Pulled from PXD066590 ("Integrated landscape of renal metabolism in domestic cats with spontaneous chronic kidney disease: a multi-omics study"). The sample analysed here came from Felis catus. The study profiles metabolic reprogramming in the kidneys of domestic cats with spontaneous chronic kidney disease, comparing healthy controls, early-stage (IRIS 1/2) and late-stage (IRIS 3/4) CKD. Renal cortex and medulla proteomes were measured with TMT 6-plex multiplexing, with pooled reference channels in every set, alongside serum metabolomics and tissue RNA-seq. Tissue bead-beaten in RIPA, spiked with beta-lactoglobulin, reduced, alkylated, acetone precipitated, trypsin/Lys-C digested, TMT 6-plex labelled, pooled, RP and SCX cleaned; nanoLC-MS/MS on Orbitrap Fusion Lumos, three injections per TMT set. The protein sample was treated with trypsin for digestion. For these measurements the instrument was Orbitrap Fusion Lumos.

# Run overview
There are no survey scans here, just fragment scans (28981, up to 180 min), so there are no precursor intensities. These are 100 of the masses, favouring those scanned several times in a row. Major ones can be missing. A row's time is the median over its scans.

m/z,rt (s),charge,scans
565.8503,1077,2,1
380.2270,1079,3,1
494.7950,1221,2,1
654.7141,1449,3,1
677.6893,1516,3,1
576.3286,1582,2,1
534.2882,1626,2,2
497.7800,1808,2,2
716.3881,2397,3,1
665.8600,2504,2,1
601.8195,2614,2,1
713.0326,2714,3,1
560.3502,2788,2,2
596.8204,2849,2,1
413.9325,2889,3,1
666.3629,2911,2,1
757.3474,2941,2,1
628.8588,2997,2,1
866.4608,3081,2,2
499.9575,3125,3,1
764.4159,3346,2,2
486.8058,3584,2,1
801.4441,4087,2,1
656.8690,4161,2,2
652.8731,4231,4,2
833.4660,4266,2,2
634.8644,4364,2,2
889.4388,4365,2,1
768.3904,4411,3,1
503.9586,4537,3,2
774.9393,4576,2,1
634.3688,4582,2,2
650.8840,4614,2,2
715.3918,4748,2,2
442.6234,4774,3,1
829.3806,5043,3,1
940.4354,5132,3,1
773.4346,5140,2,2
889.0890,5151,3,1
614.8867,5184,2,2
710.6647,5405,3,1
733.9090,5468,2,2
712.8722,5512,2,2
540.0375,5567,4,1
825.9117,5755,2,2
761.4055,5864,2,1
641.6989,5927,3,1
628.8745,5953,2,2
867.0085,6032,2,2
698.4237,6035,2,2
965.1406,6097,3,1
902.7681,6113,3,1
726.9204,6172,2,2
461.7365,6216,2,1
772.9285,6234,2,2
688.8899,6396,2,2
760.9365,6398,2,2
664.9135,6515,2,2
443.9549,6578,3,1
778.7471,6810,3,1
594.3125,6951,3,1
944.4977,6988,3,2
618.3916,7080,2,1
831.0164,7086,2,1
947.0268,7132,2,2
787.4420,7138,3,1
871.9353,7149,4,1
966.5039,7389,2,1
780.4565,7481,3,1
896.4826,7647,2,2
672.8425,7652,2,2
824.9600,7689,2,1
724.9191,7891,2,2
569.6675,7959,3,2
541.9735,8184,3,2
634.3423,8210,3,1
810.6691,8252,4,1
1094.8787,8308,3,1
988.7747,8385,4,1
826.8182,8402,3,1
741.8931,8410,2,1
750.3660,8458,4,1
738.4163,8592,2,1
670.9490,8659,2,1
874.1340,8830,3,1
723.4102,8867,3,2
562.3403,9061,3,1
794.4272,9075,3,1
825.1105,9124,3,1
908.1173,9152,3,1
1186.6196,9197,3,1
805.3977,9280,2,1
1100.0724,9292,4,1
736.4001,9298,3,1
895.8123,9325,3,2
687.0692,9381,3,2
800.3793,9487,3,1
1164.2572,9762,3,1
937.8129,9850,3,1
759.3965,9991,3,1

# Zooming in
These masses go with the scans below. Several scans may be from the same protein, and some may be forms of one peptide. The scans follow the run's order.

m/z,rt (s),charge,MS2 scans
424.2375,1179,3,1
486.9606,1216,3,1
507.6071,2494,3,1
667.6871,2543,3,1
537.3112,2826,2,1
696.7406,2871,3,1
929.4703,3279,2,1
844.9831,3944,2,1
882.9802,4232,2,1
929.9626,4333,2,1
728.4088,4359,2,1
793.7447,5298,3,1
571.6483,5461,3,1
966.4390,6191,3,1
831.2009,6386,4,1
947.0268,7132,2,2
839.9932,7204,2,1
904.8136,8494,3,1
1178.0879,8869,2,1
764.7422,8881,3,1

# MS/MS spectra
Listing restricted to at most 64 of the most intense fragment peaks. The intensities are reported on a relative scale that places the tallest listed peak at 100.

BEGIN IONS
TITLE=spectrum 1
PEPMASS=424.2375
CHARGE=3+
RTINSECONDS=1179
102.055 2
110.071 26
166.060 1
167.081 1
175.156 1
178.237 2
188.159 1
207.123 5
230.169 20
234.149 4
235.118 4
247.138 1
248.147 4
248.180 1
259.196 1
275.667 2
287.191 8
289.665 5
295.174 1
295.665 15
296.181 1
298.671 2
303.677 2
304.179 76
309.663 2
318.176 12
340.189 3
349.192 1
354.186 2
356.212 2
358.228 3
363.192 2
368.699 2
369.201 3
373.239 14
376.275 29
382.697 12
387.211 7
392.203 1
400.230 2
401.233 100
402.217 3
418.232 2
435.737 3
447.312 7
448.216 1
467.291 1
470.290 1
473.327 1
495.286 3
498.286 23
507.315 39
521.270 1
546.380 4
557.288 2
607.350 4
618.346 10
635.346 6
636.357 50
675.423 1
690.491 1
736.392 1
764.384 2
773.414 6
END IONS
Peaks accounted for:
102.055: imm E
110.071: imm H
207.123: int PH-CO
230.169: intact tag
235.118: int PH
259.196: a_1
287.191: b_1
309.663: b_4-NH3++
318.176: b_4++
373.239: a_2
376.275: y_1
382.697: b_5++
387.211: y_4++
401.233: b_2
418.232: precursor-H2O+++
435.737: y_5++
448.216: b_6++
470.290: a_3
498.286: b_3
507.315: y_2
607.350: a_4
618.346: y_3-H2O
635.346: b_4
636.357: y_3
736.392: a_5
764.384: b_5
773.414: y_4
Proposed sequence: (tmt)-GNPHEMK(tmt), 0.99
From: NADH dehydrogenase [ubiquinone] 1 alpha subcomplex subunit 10, mitochondrial (NDUFA10, A0ABI7X5N5)

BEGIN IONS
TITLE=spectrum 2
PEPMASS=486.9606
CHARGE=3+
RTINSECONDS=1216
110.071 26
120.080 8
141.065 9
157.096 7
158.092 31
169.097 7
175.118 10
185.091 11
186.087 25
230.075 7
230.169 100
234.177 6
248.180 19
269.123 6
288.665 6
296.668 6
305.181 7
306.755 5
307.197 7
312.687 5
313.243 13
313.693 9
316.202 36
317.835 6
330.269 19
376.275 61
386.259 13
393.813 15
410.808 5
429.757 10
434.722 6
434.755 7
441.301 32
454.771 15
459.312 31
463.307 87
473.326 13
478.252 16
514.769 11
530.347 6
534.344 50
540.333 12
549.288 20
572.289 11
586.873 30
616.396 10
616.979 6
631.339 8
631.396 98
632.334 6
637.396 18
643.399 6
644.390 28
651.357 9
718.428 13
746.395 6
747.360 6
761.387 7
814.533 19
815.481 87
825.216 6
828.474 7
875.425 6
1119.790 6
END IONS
Peaks accounted for:
157.096: int PS-CO
158.092: a_2
169.097: int PA
185.091: int PS
186.087: b_2
230.169: intact tag
269.123: b_3-H2O
307.197: y_4-H2O++
313.693: b_4-H2O++
316.202: y_4++
376.275: y_1
441.301: int TK(tmt)-H2O
459.312: int TK(tmt)
463.307: y_2
530.347: int ATK(tmt)
534.344: y_3
586.873: y_7++
616.396: a_4
631.396: y_4
637.396: y_8++
643.399: int TK(tmt)PS
644.390: b_4
718.428: y_5
815.481: y_6
828.474: b_6
Proposed sequence: NATK(tmt)PSPASK(tmt), 0.99
From: Sidoreflexin (SFXN5, A0ABI7XKP7)

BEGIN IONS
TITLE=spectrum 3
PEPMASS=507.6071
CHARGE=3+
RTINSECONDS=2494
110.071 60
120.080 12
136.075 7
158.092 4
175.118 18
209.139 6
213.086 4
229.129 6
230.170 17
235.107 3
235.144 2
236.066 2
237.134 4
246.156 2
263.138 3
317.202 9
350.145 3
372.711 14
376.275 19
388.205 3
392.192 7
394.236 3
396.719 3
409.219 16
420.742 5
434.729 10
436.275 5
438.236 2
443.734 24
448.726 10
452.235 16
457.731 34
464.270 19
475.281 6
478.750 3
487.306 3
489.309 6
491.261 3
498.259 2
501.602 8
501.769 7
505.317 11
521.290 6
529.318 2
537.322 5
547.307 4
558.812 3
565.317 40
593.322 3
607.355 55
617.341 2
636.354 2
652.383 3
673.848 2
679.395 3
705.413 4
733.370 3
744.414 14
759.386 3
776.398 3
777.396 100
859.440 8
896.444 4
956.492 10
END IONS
Peaks accounted for:
110.071: imm H
120.080: imm F
136.075: imm Y
158.092: y_1-NH3
175.118: y_1
209.139: int HV-CO
213.086: int PD
229.129: y_2-NH3
230.170: intact tag
235.107: int YA
235.144: int VY-CO
237.134: int HV
246.156: y_2
263.138: int VY
317.202: b_1
350.145: int PDH
372.711: y_6++
392.192: y_3-NH3
409.219: y_3
436.275: a_2
448.726: b_6-H2O++
457.731: b_6++
464.270: b_2
478.750: y_8++
491.261: y_4-NH3
498.259: b_7-H2O++
501.602: precursor-H2O+++
537.322: a_3
547.307: b_3-H2O
565.317: b_3
607.355: y_5
673.848: b_10++
744.414: y_6
759.386: b_5-H2O
777.396: b_5
859.440: y_7
896.444: b_6-H2O
956.492: y_8
Proposed sequence: (tmt)-SFTPDHVVYAR, 0.99
From: Caveolae associated protein 1 (CAVIN1, A0ABI7WNE3)

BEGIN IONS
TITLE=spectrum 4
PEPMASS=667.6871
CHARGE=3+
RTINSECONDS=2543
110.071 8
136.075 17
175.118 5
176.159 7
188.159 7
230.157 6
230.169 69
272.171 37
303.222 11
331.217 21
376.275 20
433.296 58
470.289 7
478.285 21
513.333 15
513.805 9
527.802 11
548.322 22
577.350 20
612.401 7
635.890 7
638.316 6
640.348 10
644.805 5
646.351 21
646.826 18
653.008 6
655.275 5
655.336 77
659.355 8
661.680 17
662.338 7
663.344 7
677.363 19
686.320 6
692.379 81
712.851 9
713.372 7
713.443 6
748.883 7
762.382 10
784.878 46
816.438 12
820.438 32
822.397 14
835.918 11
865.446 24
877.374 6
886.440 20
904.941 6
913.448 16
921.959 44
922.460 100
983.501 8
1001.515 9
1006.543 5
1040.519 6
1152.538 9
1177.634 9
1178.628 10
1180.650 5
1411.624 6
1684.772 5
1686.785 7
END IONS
Peaks accounted for:
136.075: imm Y
230.169: intact tag
303.222: a_1
331.217: b_1
376.275: y_1
433.296: y_2
478.285: b_2
548.322: y_3
577.350: b_3
646.826: y_9-NH3++
655.336: y_9++
659.355: y_4-H2O
661.680: precursor-H2O+++
677.363: y_4
692.379: b_4
712.851: y_10++
762.382: y_11++
784.878: b_11++
816.438: y_5-NH3
820.438: b_5
835.918: y_12++
983.501: b_6
1001.515: y_7-NH3
1040.519: b_7
Proposed sequence: (tmt)-TFVDQYGQREDGK(tmt), 0.99
From: Calbindin (CALB1, A0ABI7YN78)

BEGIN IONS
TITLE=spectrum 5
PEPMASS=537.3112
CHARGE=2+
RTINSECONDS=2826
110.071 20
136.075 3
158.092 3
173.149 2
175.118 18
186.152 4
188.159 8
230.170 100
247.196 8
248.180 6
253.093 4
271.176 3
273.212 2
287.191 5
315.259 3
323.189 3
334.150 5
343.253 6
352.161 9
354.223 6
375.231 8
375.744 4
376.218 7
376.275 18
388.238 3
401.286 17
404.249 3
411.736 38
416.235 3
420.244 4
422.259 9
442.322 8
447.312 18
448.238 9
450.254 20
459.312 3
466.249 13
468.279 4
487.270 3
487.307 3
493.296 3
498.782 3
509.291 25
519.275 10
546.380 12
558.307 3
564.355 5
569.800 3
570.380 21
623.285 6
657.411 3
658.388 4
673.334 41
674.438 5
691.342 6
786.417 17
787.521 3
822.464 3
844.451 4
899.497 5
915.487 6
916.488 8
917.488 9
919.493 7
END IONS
Peaks accounted for:
158.092: y_1-NH3
175.118: y_1
230.170: intact tag
271.176: y_2-NH3
287.191: b_1
388.238: a_2
401.286: y_3
416.235: b_2
487.270: b_3
558.307: b_4
658.388: y_6
673.334: b_5
786.417: b_6
899.497: b_7
Proposed sequence: (tmt)-GEAADLLR, 0.99
From: Caveolae associated protein 1 (CAVIN1, A0ABI7WNE3)

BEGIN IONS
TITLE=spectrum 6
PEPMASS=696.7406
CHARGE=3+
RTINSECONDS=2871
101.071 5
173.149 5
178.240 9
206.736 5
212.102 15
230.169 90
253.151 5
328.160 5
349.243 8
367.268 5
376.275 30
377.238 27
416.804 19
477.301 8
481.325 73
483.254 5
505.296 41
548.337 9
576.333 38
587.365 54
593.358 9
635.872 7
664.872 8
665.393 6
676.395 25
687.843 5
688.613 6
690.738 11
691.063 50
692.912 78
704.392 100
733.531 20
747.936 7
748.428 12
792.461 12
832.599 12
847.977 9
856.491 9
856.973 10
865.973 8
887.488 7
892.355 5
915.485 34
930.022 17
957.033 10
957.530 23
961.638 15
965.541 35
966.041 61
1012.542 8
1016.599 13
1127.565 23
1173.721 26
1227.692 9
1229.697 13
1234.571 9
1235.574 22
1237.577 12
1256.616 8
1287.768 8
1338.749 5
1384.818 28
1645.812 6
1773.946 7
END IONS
Peaks accounted for:
101.071: imm Q
212.102: int PN
230.169: intact tag
328.160: int QAQ
349.243: a_1
367.268: y_2++
376.275: y_1
377.238: b_1
416.804: y_3++
477.301: a_2
481.325: y_4++
505.296: b_2
548.337: a_3
576.333: b_3
587.365: y_6++
635.872: y_7-NH3++
676.395: a_4
690.738: precursor-H2O+++
691.063: precursor-NH3+++
692.912: y_8++
704.392: b_4
733.531: y_2
747.936: y_9-H2O++
748.428: y_9-NH3++
792.461: y_10++
832.599: y_3
856.491: y_11++
856.973: b_11++
887.488: a_6
915.485: b_6
961.638: y_4
1012.542: b_7
1127.565: b_8
1173.721: y_6
1256.616: b_9
1287.768: y_7
1384.818: y_8
Proposed sequence: (tmt)-FQAQPNPDEVK(tmt)K(tmt), 0.99
From: Nudix hydrolase domain-containing protein (NUDT7, A0ABI7WP96)

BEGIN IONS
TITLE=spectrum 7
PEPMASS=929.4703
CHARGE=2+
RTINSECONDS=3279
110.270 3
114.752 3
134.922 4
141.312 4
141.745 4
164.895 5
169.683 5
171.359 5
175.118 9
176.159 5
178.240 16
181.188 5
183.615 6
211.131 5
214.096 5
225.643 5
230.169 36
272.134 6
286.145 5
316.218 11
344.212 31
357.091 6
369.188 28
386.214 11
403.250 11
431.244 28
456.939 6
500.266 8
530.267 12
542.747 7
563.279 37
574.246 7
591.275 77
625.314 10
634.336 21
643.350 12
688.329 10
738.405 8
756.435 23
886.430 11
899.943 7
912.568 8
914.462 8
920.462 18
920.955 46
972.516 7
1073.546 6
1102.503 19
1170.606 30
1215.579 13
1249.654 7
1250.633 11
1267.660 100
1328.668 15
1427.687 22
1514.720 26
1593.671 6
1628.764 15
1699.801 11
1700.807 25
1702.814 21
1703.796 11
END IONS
Peaks accounted for:
175.118: y_1
230.169: intact tag
272.134: y_2-NH3
316.218: a_1
344.212: b_1
369.188: y_3-NH3
386.214: y_3
403.250: a_2
431.244: b_2
530.267: y_5
563.279: a_3
574.246: b_3-NH3
591.275: b_3
625.314: int PPTSEL
634.336: y_12++
643.350: y_6
688.329: b_4
756.435: y_7
886.430: b_6
920.462: precursor-H2O++
920.955: precursor-NH3++
972.516: y_9
1073.546: y_10
1102.503: b_8
1170.606: y_11
1215.579: b_9
1249.654: y_12-H2O
1250.633: y_12-NH3
1267.660: y_12
1328.668: b_10
1427.687: y_13
1514.720: y_14
Proposed sequence: (tmt)-NSC(cam)PPTSELLGSPNR, 0.99
From: Glutathione peroxidase (GPX3, A0ABI7YDU6)

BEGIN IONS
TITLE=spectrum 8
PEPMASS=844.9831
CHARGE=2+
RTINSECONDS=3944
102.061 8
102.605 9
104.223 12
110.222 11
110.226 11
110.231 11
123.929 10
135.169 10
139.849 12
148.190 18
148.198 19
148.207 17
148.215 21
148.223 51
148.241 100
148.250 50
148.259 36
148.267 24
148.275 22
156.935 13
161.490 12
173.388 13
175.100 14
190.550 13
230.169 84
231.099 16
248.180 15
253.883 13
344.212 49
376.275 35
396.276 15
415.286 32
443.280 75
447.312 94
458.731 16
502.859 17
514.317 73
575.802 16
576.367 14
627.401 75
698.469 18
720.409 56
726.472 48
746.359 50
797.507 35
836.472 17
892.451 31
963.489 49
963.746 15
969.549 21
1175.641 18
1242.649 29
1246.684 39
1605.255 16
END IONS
Peaks accounted for:
230.169: intact tag
344.212: b_1
376.275: y_1
415.286: a_2
443.280: b_2
447.312: y_2
514.317: b_3
627.401: b_4
698.469: a_5
720.409: y_5
726.472: b_5
797.507: b_6
836.472: precursor-NH3++
892.451: y_7
963.489: y_8
969.549: b_8
1175.641: y_10
1242.649: b_11
1246.684: y_11
Proposed sequence: (tmt)-NVALVAGDTGDAK(tmt), 0.99
From: Extracellular matrix protein 1 (ECM1, A0ABI7ZTE5)

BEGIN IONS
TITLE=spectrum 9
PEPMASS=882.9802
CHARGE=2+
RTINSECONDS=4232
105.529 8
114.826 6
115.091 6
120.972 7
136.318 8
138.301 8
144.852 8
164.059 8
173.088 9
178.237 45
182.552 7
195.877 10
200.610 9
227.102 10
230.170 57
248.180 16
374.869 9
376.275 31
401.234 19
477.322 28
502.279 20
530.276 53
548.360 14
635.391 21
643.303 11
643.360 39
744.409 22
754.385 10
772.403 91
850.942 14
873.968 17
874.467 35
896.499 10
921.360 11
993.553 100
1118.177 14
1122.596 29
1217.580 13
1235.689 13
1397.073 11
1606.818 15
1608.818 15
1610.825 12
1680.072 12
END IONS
Peaks accounted for:
227.102: int EP
230.170: intact tag
376.275: y_1
401.234: b_2
477.322: y_2
502.279: a_3
530.276: b_3
548.360: y_3
635.391: y_4
643.360: b_4
744.409: a_5
754.385: b_5-H2O
772.403: b_5
873.968: precursor-H2O++
874.467: precursor-NH3++
896.499: y_6
993.553: y_7
1122.596: y_8
1235.689: y_9
Proposed sequence: (tmt)-GNEIEPNFSATK(tmt), 0.99
From: Arpin (LOC102901344, A0ABI7YP83)

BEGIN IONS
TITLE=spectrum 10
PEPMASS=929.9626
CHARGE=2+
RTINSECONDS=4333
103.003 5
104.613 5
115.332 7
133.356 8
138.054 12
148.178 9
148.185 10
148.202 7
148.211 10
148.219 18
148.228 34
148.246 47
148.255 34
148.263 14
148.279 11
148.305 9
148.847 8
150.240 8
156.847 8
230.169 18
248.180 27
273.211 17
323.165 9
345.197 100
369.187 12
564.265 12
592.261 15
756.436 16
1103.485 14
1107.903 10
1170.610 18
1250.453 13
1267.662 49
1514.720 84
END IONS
Compared with scan 7, this peptide measures about 0.98 Da heavier. Recurring here: scan 7's y_7, y_11, y_12 and y_14. Moved by the same mass: that scan's b_1 to 345.197, b_3 to 592.261, b_8 to 1103.485.
Peaks accounted for:
230.169: intact tag
345.197: b_1
369.187: y_3-NH3
564.265: a_3
592.261: b_3
756.436: y_7
1103.485: b_8
1170.610: y_11
1267.662: y_12
1514.720: y_14
Proposed sequence: (tmt)-N(deam)SC(cam)PPTSELLGSPNR, 0.75
From: Glutathione peroxidase (GPX3, A0ABI7YDU6), if the peptide is right

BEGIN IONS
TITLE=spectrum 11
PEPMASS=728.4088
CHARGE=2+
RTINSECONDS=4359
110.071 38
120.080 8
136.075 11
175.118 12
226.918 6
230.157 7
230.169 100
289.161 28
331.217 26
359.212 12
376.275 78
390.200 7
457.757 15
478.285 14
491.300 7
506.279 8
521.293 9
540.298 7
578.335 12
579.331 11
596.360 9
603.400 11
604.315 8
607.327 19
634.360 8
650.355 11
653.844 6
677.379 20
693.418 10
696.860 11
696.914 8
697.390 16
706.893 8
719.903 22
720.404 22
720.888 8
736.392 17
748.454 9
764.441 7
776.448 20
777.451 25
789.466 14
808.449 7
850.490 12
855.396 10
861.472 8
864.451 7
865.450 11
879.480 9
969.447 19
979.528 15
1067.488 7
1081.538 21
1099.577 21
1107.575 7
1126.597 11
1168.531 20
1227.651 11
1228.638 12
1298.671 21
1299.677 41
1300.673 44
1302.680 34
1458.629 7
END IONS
Peaks accounted for:
120.080: imm F
230.169: intact tag
331.217: b_1
376.275: y_1
390.200: int FEI
478.285: b_2
491.300: y_2
578.335: y_3
579.331: a_3
607.327: b_3
719.903: precursor-NH3++
720.404: b_4
736.392: y_5
1107.575: y_8-H2O
Proposed sequence: (tmt)-TFEISASDK(tmt), 0.99
From: PH domain-containing protein (SWAP70, A0ABI7Y772)
Further peaks fit a co-eluting peptide: (tmt)-YQVGVHYELTEEEK(tmt) (3+, m/z 728.05): b_2 521.293, y_3 634.360, b_4 677.379, b_5 776.448, y_5 864.451

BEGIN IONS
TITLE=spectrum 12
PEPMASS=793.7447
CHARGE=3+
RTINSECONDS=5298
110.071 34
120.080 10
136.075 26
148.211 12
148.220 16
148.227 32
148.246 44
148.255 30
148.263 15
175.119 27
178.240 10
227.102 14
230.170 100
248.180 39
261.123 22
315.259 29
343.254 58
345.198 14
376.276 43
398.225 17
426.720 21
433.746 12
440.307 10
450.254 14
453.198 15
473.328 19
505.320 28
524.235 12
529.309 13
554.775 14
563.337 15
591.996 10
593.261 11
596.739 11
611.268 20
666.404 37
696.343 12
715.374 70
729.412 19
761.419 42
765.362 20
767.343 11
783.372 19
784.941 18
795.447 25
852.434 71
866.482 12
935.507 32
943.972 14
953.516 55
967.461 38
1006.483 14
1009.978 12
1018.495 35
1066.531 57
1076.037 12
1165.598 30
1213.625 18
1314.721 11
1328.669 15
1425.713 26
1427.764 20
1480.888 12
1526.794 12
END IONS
Peaks accounted for: none
Proposed sequence: no peptide assigned

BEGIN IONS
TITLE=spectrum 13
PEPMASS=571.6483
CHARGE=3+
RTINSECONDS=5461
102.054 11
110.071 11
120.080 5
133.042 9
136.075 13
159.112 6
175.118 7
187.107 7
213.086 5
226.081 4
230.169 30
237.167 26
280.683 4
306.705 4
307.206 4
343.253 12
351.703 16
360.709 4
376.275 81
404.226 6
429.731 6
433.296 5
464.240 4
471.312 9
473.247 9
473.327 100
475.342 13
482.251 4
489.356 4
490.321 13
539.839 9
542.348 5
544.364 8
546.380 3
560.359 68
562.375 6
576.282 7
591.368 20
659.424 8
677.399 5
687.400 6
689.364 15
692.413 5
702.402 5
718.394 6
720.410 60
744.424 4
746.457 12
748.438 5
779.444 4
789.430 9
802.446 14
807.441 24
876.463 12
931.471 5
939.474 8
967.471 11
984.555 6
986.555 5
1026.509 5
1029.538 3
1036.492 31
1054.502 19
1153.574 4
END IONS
Peaks accounted for:
102.054: imm E
120.080: imm F
133.042: imm C(cam)
159.112: int SV-CO
187.107: int SV
230.169: intact tag
237.167: y_2++
280.683: y_3++
343.253: b_1
376.275: y_1
473.327: y_2
490.321: b_2
542.348: y_3-H2O
560.359: y_3
591.368: b_3
659.424: y_4
692.413: a_4
702.402: b_4-H2O
720.410: b_4
746.457: y_5
779.444: a_5
789.430: b_5-H2O
807.441: b_5
939.474: a_6
967.471: b_6
1026.509: a_7
1036.492: b_7-H2O
1054.502: b_7
1153.574: b_8
Proposed sequence: (tmt)-LFTESC(cam)SVSPK(tmt), 0.99
From: Testis expressed 264, ER-phagy receptor (TEX264, A0ABI8AQ65)

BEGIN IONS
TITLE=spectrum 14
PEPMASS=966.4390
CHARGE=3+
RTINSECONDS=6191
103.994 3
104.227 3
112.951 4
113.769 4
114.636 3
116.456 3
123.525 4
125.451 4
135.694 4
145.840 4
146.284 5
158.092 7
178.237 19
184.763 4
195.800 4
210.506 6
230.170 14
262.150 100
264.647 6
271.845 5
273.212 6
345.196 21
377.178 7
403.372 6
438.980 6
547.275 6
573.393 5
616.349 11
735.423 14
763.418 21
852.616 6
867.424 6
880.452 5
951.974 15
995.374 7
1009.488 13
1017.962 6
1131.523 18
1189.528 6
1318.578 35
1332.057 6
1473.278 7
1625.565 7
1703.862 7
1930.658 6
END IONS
Peaks accounted for:
158.092: y_1-NH3
230.170: intact tag
262.150: y_2
345.196: b_1
377.178: y_3
616.349: b_4
735.423: a_5
763.418: b_5
951.974: b_15++
995.374: y_8
1009.488: b_16++
1131.523: b_18++
1318.578: b_21++
Proposed sequence: (tmt)-DLTGFPASLNQREEDDEDC(cam)VN(deam)SR, 0.90
From: Alpha-2-macroglobulin (A2M, A0ABI7YCN6)

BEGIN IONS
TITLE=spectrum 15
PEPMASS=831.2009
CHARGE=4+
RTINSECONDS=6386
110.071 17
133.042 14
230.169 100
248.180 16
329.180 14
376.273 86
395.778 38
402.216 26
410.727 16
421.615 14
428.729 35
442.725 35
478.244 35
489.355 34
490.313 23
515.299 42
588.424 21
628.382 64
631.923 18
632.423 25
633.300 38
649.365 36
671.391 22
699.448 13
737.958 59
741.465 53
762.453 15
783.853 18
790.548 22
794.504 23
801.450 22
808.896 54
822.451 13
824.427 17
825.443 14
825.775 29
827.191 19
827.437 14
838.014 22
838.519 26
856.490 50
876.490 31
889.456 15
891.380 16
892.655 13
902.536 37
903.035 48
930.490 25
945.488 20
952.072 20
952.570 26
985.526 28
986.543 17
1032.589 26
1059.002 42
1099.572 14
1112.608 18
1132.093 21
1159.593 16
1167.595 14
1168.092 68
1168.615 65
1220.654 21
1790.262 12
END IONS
Peaks accounted for:
133.042: imm C(cam)
230.169: intact tag
376.273: y_1
395.778: y_3++
402.216: b_2
421.615: y_5+++
515.299: b_3
628.382: b_4
631.923: y_5++
632.423: y_5++ 13C
737.958: y_7++
741.465: b_5
790.548: y_3
794.504: y_8++
838.014: y_9++
838.519: y_9++ 13C
856.490: b_6
902.536: y_10++
903.035: y_10++ 13C
952.072: y_11++
952.570: y_11++ 13C
985.526: b_7
1099.572: b_8
Proposed sequence: (tmt)-GDILLDENC(cam)C(cam)VESLPDK(tmt)DGK(tmt)K(tmt), 0.99
From: PH domain-containing protein (SWAP70, A0ABI7Y772)
Further peaks fit a co-eluting peptide: (tmt)-SSNDEELRVLEDNSALDK(tmt) (3+, m/z 831.43): b_4 633.300, y_5 762.453, y_6 876.490, b_6 891.380

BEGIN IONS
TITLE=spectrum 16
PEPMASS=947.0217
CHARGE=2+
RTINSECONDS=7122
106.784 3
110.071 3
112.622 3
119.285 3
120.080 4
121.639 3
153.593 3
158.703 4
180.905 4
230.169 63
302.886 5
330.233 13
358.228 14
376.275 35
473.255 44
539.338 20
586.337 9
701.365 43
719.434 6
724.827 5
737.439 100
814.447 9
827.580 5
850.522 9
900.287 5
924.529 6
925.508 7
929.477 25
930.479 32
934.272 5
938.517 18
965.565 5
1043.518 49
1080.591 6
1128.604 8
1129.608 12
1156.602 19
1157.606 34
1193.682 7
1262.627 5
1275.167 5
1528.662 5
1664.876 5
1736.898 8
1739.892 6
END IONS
Peaks accounted for:
230.169: intact tag
330.233: a_1
358.228: b_1
376.275: y_1
473.255: b_2
539.338: y_2
586.337: b_3
701.365: b_4
719.434: y_4-H2O
737.439: y_4
814.447: b_5
850.522: y_5
929.477: b_6
1043.518: b_7
1128.604: a_8
1156.602: b_8
Proposed sequence: (tmt)-QDLDIN(deam)NIPTYK(tmt), 0.65 or (tmt)-QDLDINN(deam)IPTYK(tmt), 0.35
From: Calbindin (CALB1, A0ABI7YN78)

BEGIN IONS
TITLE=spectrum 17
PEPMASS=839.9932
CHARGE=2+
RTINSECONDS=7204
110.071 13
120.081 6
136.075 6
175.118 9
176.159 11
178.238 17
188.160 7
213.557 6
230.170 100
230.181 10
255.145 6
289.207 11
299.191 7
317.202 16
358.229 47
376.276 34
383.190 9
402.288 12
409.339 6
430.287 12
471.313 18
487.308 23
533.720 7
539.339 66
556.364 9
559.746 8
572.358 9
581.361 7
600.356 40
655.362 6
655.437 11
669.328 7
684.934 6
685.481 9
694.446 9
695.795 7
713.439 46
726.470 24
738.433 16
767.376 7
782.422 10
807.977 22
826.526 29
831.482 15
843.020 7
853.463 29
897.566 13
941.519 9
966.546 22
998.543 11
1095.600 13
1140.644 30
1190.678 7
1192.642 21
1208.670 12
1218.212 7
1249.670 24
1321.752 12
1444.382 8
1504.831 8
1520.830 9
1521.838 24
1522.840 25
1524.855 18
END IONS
Peaks accounted for:
136.075: imm Y
230.170: intact tag
358.229: b_1
376.276: y_1
471.313: b_2
539.339: y_2
572.358: a_3
600.356: b_3
713.439: b_4
782.422: y_4
826.526: b_5
831.482: precursor-NH3++
853.463: y_5
897.566: b_6
966.546: y_6
1140.644: b_8
1208.670: y_8
1321.752: y_9
Proposed sequence: (tmt)-QLELLAQDYK(tmt), 0.99
From: Dynamin-type G domain-containing protein (MFN2, A0ABI8AIN0)

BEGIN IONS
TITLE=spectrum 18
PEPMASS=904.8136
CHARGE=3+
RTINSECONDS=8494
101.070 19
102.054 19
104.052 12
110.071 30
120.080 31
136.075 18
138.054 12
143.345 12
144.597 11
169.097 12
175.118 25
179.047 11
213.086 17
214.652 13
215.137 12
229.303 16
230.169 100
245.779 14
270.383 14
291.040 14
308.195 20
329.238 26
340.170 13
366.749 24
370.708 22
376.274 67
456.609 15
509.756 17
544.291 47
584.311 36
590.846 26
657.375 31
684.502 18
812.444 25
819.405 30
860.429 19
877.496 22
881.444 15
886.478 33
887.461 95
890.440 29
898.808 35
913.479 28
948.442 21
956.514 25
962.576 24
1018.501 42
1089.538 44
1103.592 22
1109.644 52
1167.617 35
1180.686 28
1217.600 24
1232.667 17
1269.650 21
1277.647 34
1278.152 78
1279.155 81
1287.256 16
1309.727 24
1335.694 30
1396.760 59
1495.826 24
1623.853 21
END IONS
Peaks accounted for:
101.070: imm Q
102.054: imm E
104.052: imm M
120.080: imm F
215.137: int LT
230.169: intact tag
366.749: y_4++
376.274: y_1
544.291: b_3
590.846: y_8++
657.375: b_4
812.444: y_12++
887.461: b_6
898.808: precursor-H2O+++
913.479: y_14++
962.576: y_6
1018.501: b_7
1089.538: b_8
1109.644: y_7
1180.686: y_8
1217.600: b_9
1309.727: y_9
1396.760: y_10
1495.826: y_11
Proposed sequence: (tmt)-GQELTEMAQVSEAFTETVRK(tmt), 0.99
From: Alpha-2-macroglobulin (A2M, A0ABI7YCN6)

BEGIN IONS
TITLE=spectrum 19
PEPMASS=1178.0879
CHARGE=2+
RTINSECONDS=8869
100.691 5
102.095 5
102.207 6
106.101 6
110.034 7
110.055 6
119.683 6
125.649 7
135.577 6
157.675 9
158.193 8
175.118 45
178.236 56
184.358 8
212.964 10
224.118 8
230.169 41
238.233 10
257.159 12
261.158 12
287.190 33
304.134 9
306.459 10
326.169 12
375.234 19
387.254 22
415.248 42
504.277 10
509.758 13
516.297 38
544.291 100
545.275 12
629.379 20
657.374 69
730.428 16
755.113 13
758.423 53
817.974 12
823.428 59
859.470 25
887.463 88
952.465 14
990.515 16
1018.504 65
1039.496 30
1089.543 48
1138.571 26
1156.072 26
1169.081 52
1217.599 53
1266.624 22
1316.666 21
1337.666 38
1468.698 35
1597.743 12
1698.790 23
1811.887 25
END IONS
Compared with scan 18, the neutral mass is about 357.26 Da lighter. The peaks in common include scan 18's b_3, b_4, b_6, b_7, b_8 and b_9. Shifted by that mass: scan 18's y_8 to 823.428 (y_7 here), y_9 to 952.465 (y_8 here), y_10 to 1039.496 (y_9 here), y_11 to 1138.571 (y_10 here).
Peaks accounted for:
175.118: y_1
230.169: intact tag
257.159: y_2-NH3
287.190: b_1
375.234: y_3
387.254: a_2
415.248: b_2
504.277: y_4
516.297: a_3
544.291: b_3
629.379: a_4
657.374: b_4
730.428: a_5
758.423: b_5
823.428: y_7
859.470: a_6
887.463: b_6
952.465: y_8
990.515: a_7
1018.504: b_7
1039.496: y_9
1089.543: b_8
1138.571: y_10
1169.081: precursor-H2O++
1217.599: b_9
1266.624: y_11
1316.666: b_10
1337.666: y_12
1468.698: y_13
1597.743: y_14
1698.790: y_15
1811.887: y_16
Proposed sequence: (tmt)-GQELTEMAQVSEAFTETVR, 0.99
From: Alpha-2-macroglobulin (A2M, A0ABI7YCN6)

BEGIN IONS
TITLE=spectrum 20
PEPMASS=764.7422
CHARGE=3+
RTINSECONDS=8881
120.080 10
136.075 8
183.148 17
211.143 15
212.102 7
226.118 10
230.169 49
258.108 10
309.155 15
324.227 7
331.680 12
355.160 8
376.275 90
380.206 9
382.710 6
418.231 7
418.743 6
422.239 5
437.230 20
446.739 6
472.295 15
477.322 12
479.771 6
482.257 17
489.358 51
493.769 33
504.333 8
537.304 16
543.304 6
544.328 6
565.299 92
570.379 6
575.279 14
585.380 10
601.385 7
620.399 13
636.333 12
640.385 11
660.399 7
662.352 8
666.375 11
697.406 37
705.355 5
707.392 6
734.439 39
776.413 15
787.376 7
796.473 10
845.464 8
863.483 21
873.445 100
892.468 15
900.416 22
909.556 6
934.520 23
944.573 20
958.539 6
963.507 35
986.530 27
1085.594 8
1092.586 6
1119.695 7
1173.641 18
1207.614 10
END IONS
Peaks accounted for:
120.080: imm F
212.102: int PN
230.169: intact tag
309.155: int PPN
376.275: y_1
418.231: b_2
422.239: int PPNI
489.358: y_2
537.304: a_3
565.299: b_3
620.399: y_3
636.333: int PPNIVD
662.352: b_4
734.439: y_4
863.483: y_5
873.445: b_6
934.520: y_6
958.539: a_7
986.530: b_7
1085.594: b_8
1092.586: y_8
1207.614: y_9
Proposed sequence: (tmt)-MGFPPNIVDSAAENMIK(tmt), 0.99
From: Succinate--CoA ligase [ADP-forming] subunit beta, mitochondrial (SUCLA2, A0ABI7ZC75)

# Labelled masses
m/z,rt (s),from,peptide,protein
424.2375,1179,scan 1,(tmt)-GNPHEMK(tmt),NDUFA10
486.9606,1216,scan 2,NATK(tmt)PSPASK(tmt),SFXN5
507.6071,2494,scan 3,(tmt)-SFTPDHVVYAR,CAVIN1
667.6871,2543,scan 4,(tmt)-TFVDQYGQREDGK(tmt),CALB1
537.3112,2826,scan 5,(tmt)-GEAADLLR,CAVIN1
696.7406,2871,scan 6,(tmt)-FQAQPNPDEVK(tmt)K(tmt),NUDT7
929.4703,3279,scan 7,(tmt)-NSC(cam)PPTSELLGSPNR,GPX3
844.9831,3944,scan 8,(tmt)-NVALVAGDTGDAK(tmt),ECM1
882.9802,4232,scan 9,(tmt)-GNEIEPNFSATK(tmt),Arpin (A0ABI7YP83)
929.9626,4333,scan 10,(tmt)-N(deam)SC(cam)PPTSELLGSPNR (uncertain),"GPX3, if the peptide is right"
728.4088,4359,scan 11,(tmt)-TFEISASDK(tmt),SWAP70
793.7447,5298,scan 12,unassigned,-
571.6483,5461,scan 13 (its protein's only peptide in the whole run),(tmt)-LFTESC(cam)SVSPK(tmt),TEX264 (rests on one peptide)
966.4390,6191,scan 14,(tmt)-DLTGFPASLNQREEDDEDC(cam)VN(deam)SR,A2M
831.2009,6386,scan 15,(tmt)-GDILLDENC(cam)C(cam)VESLPDK(tmt)DGK(tmt)K(tmt),SWAP70
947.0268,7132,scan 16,(tmt)-QDLDIN(deam)NIPTYK(tmt) (site uncertain),CALB1
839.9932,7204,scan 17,(tmt)-QLELLAQDYK(tmt),MFN2
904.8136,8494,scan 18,(tmt)-GQELTEMAQVSEAFTETVRK(tmt),A2M
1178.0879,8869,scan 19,(tmt)-GQELTEMAQVSEAFTETVR,A2M
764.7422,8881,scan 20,(tmt)-MGFPPNIVDSAAENMIK(tmt),SUCLA2

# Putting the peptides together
- Scans 3 and 5: 2 peptides of Caveolae associated protein 1 (CAVIN1, A0ABI7WNE3). These scans cover residues 300-310 and 356-363 of its 390 residues.
- Scans 4 and 16: 2 peptides of Calbindin (CALB1, A0ABI7YN78). These scans cover residues 60-72 and 224-235 of its 261 residues.
- Scans 11 and 15: 2 peptides of PH domain-containing protein (SWAP70, A0ABI7Y772). These scans cover residues 252-272 and 283-291 of its 585 residues.
- Scans 14, 18 and 19: 3 peptides of Alpha-2-macroglobulin (A2M, A0ABI7YCN6). These scans cover residues 615-637 and 706-725 of its 1464 residues.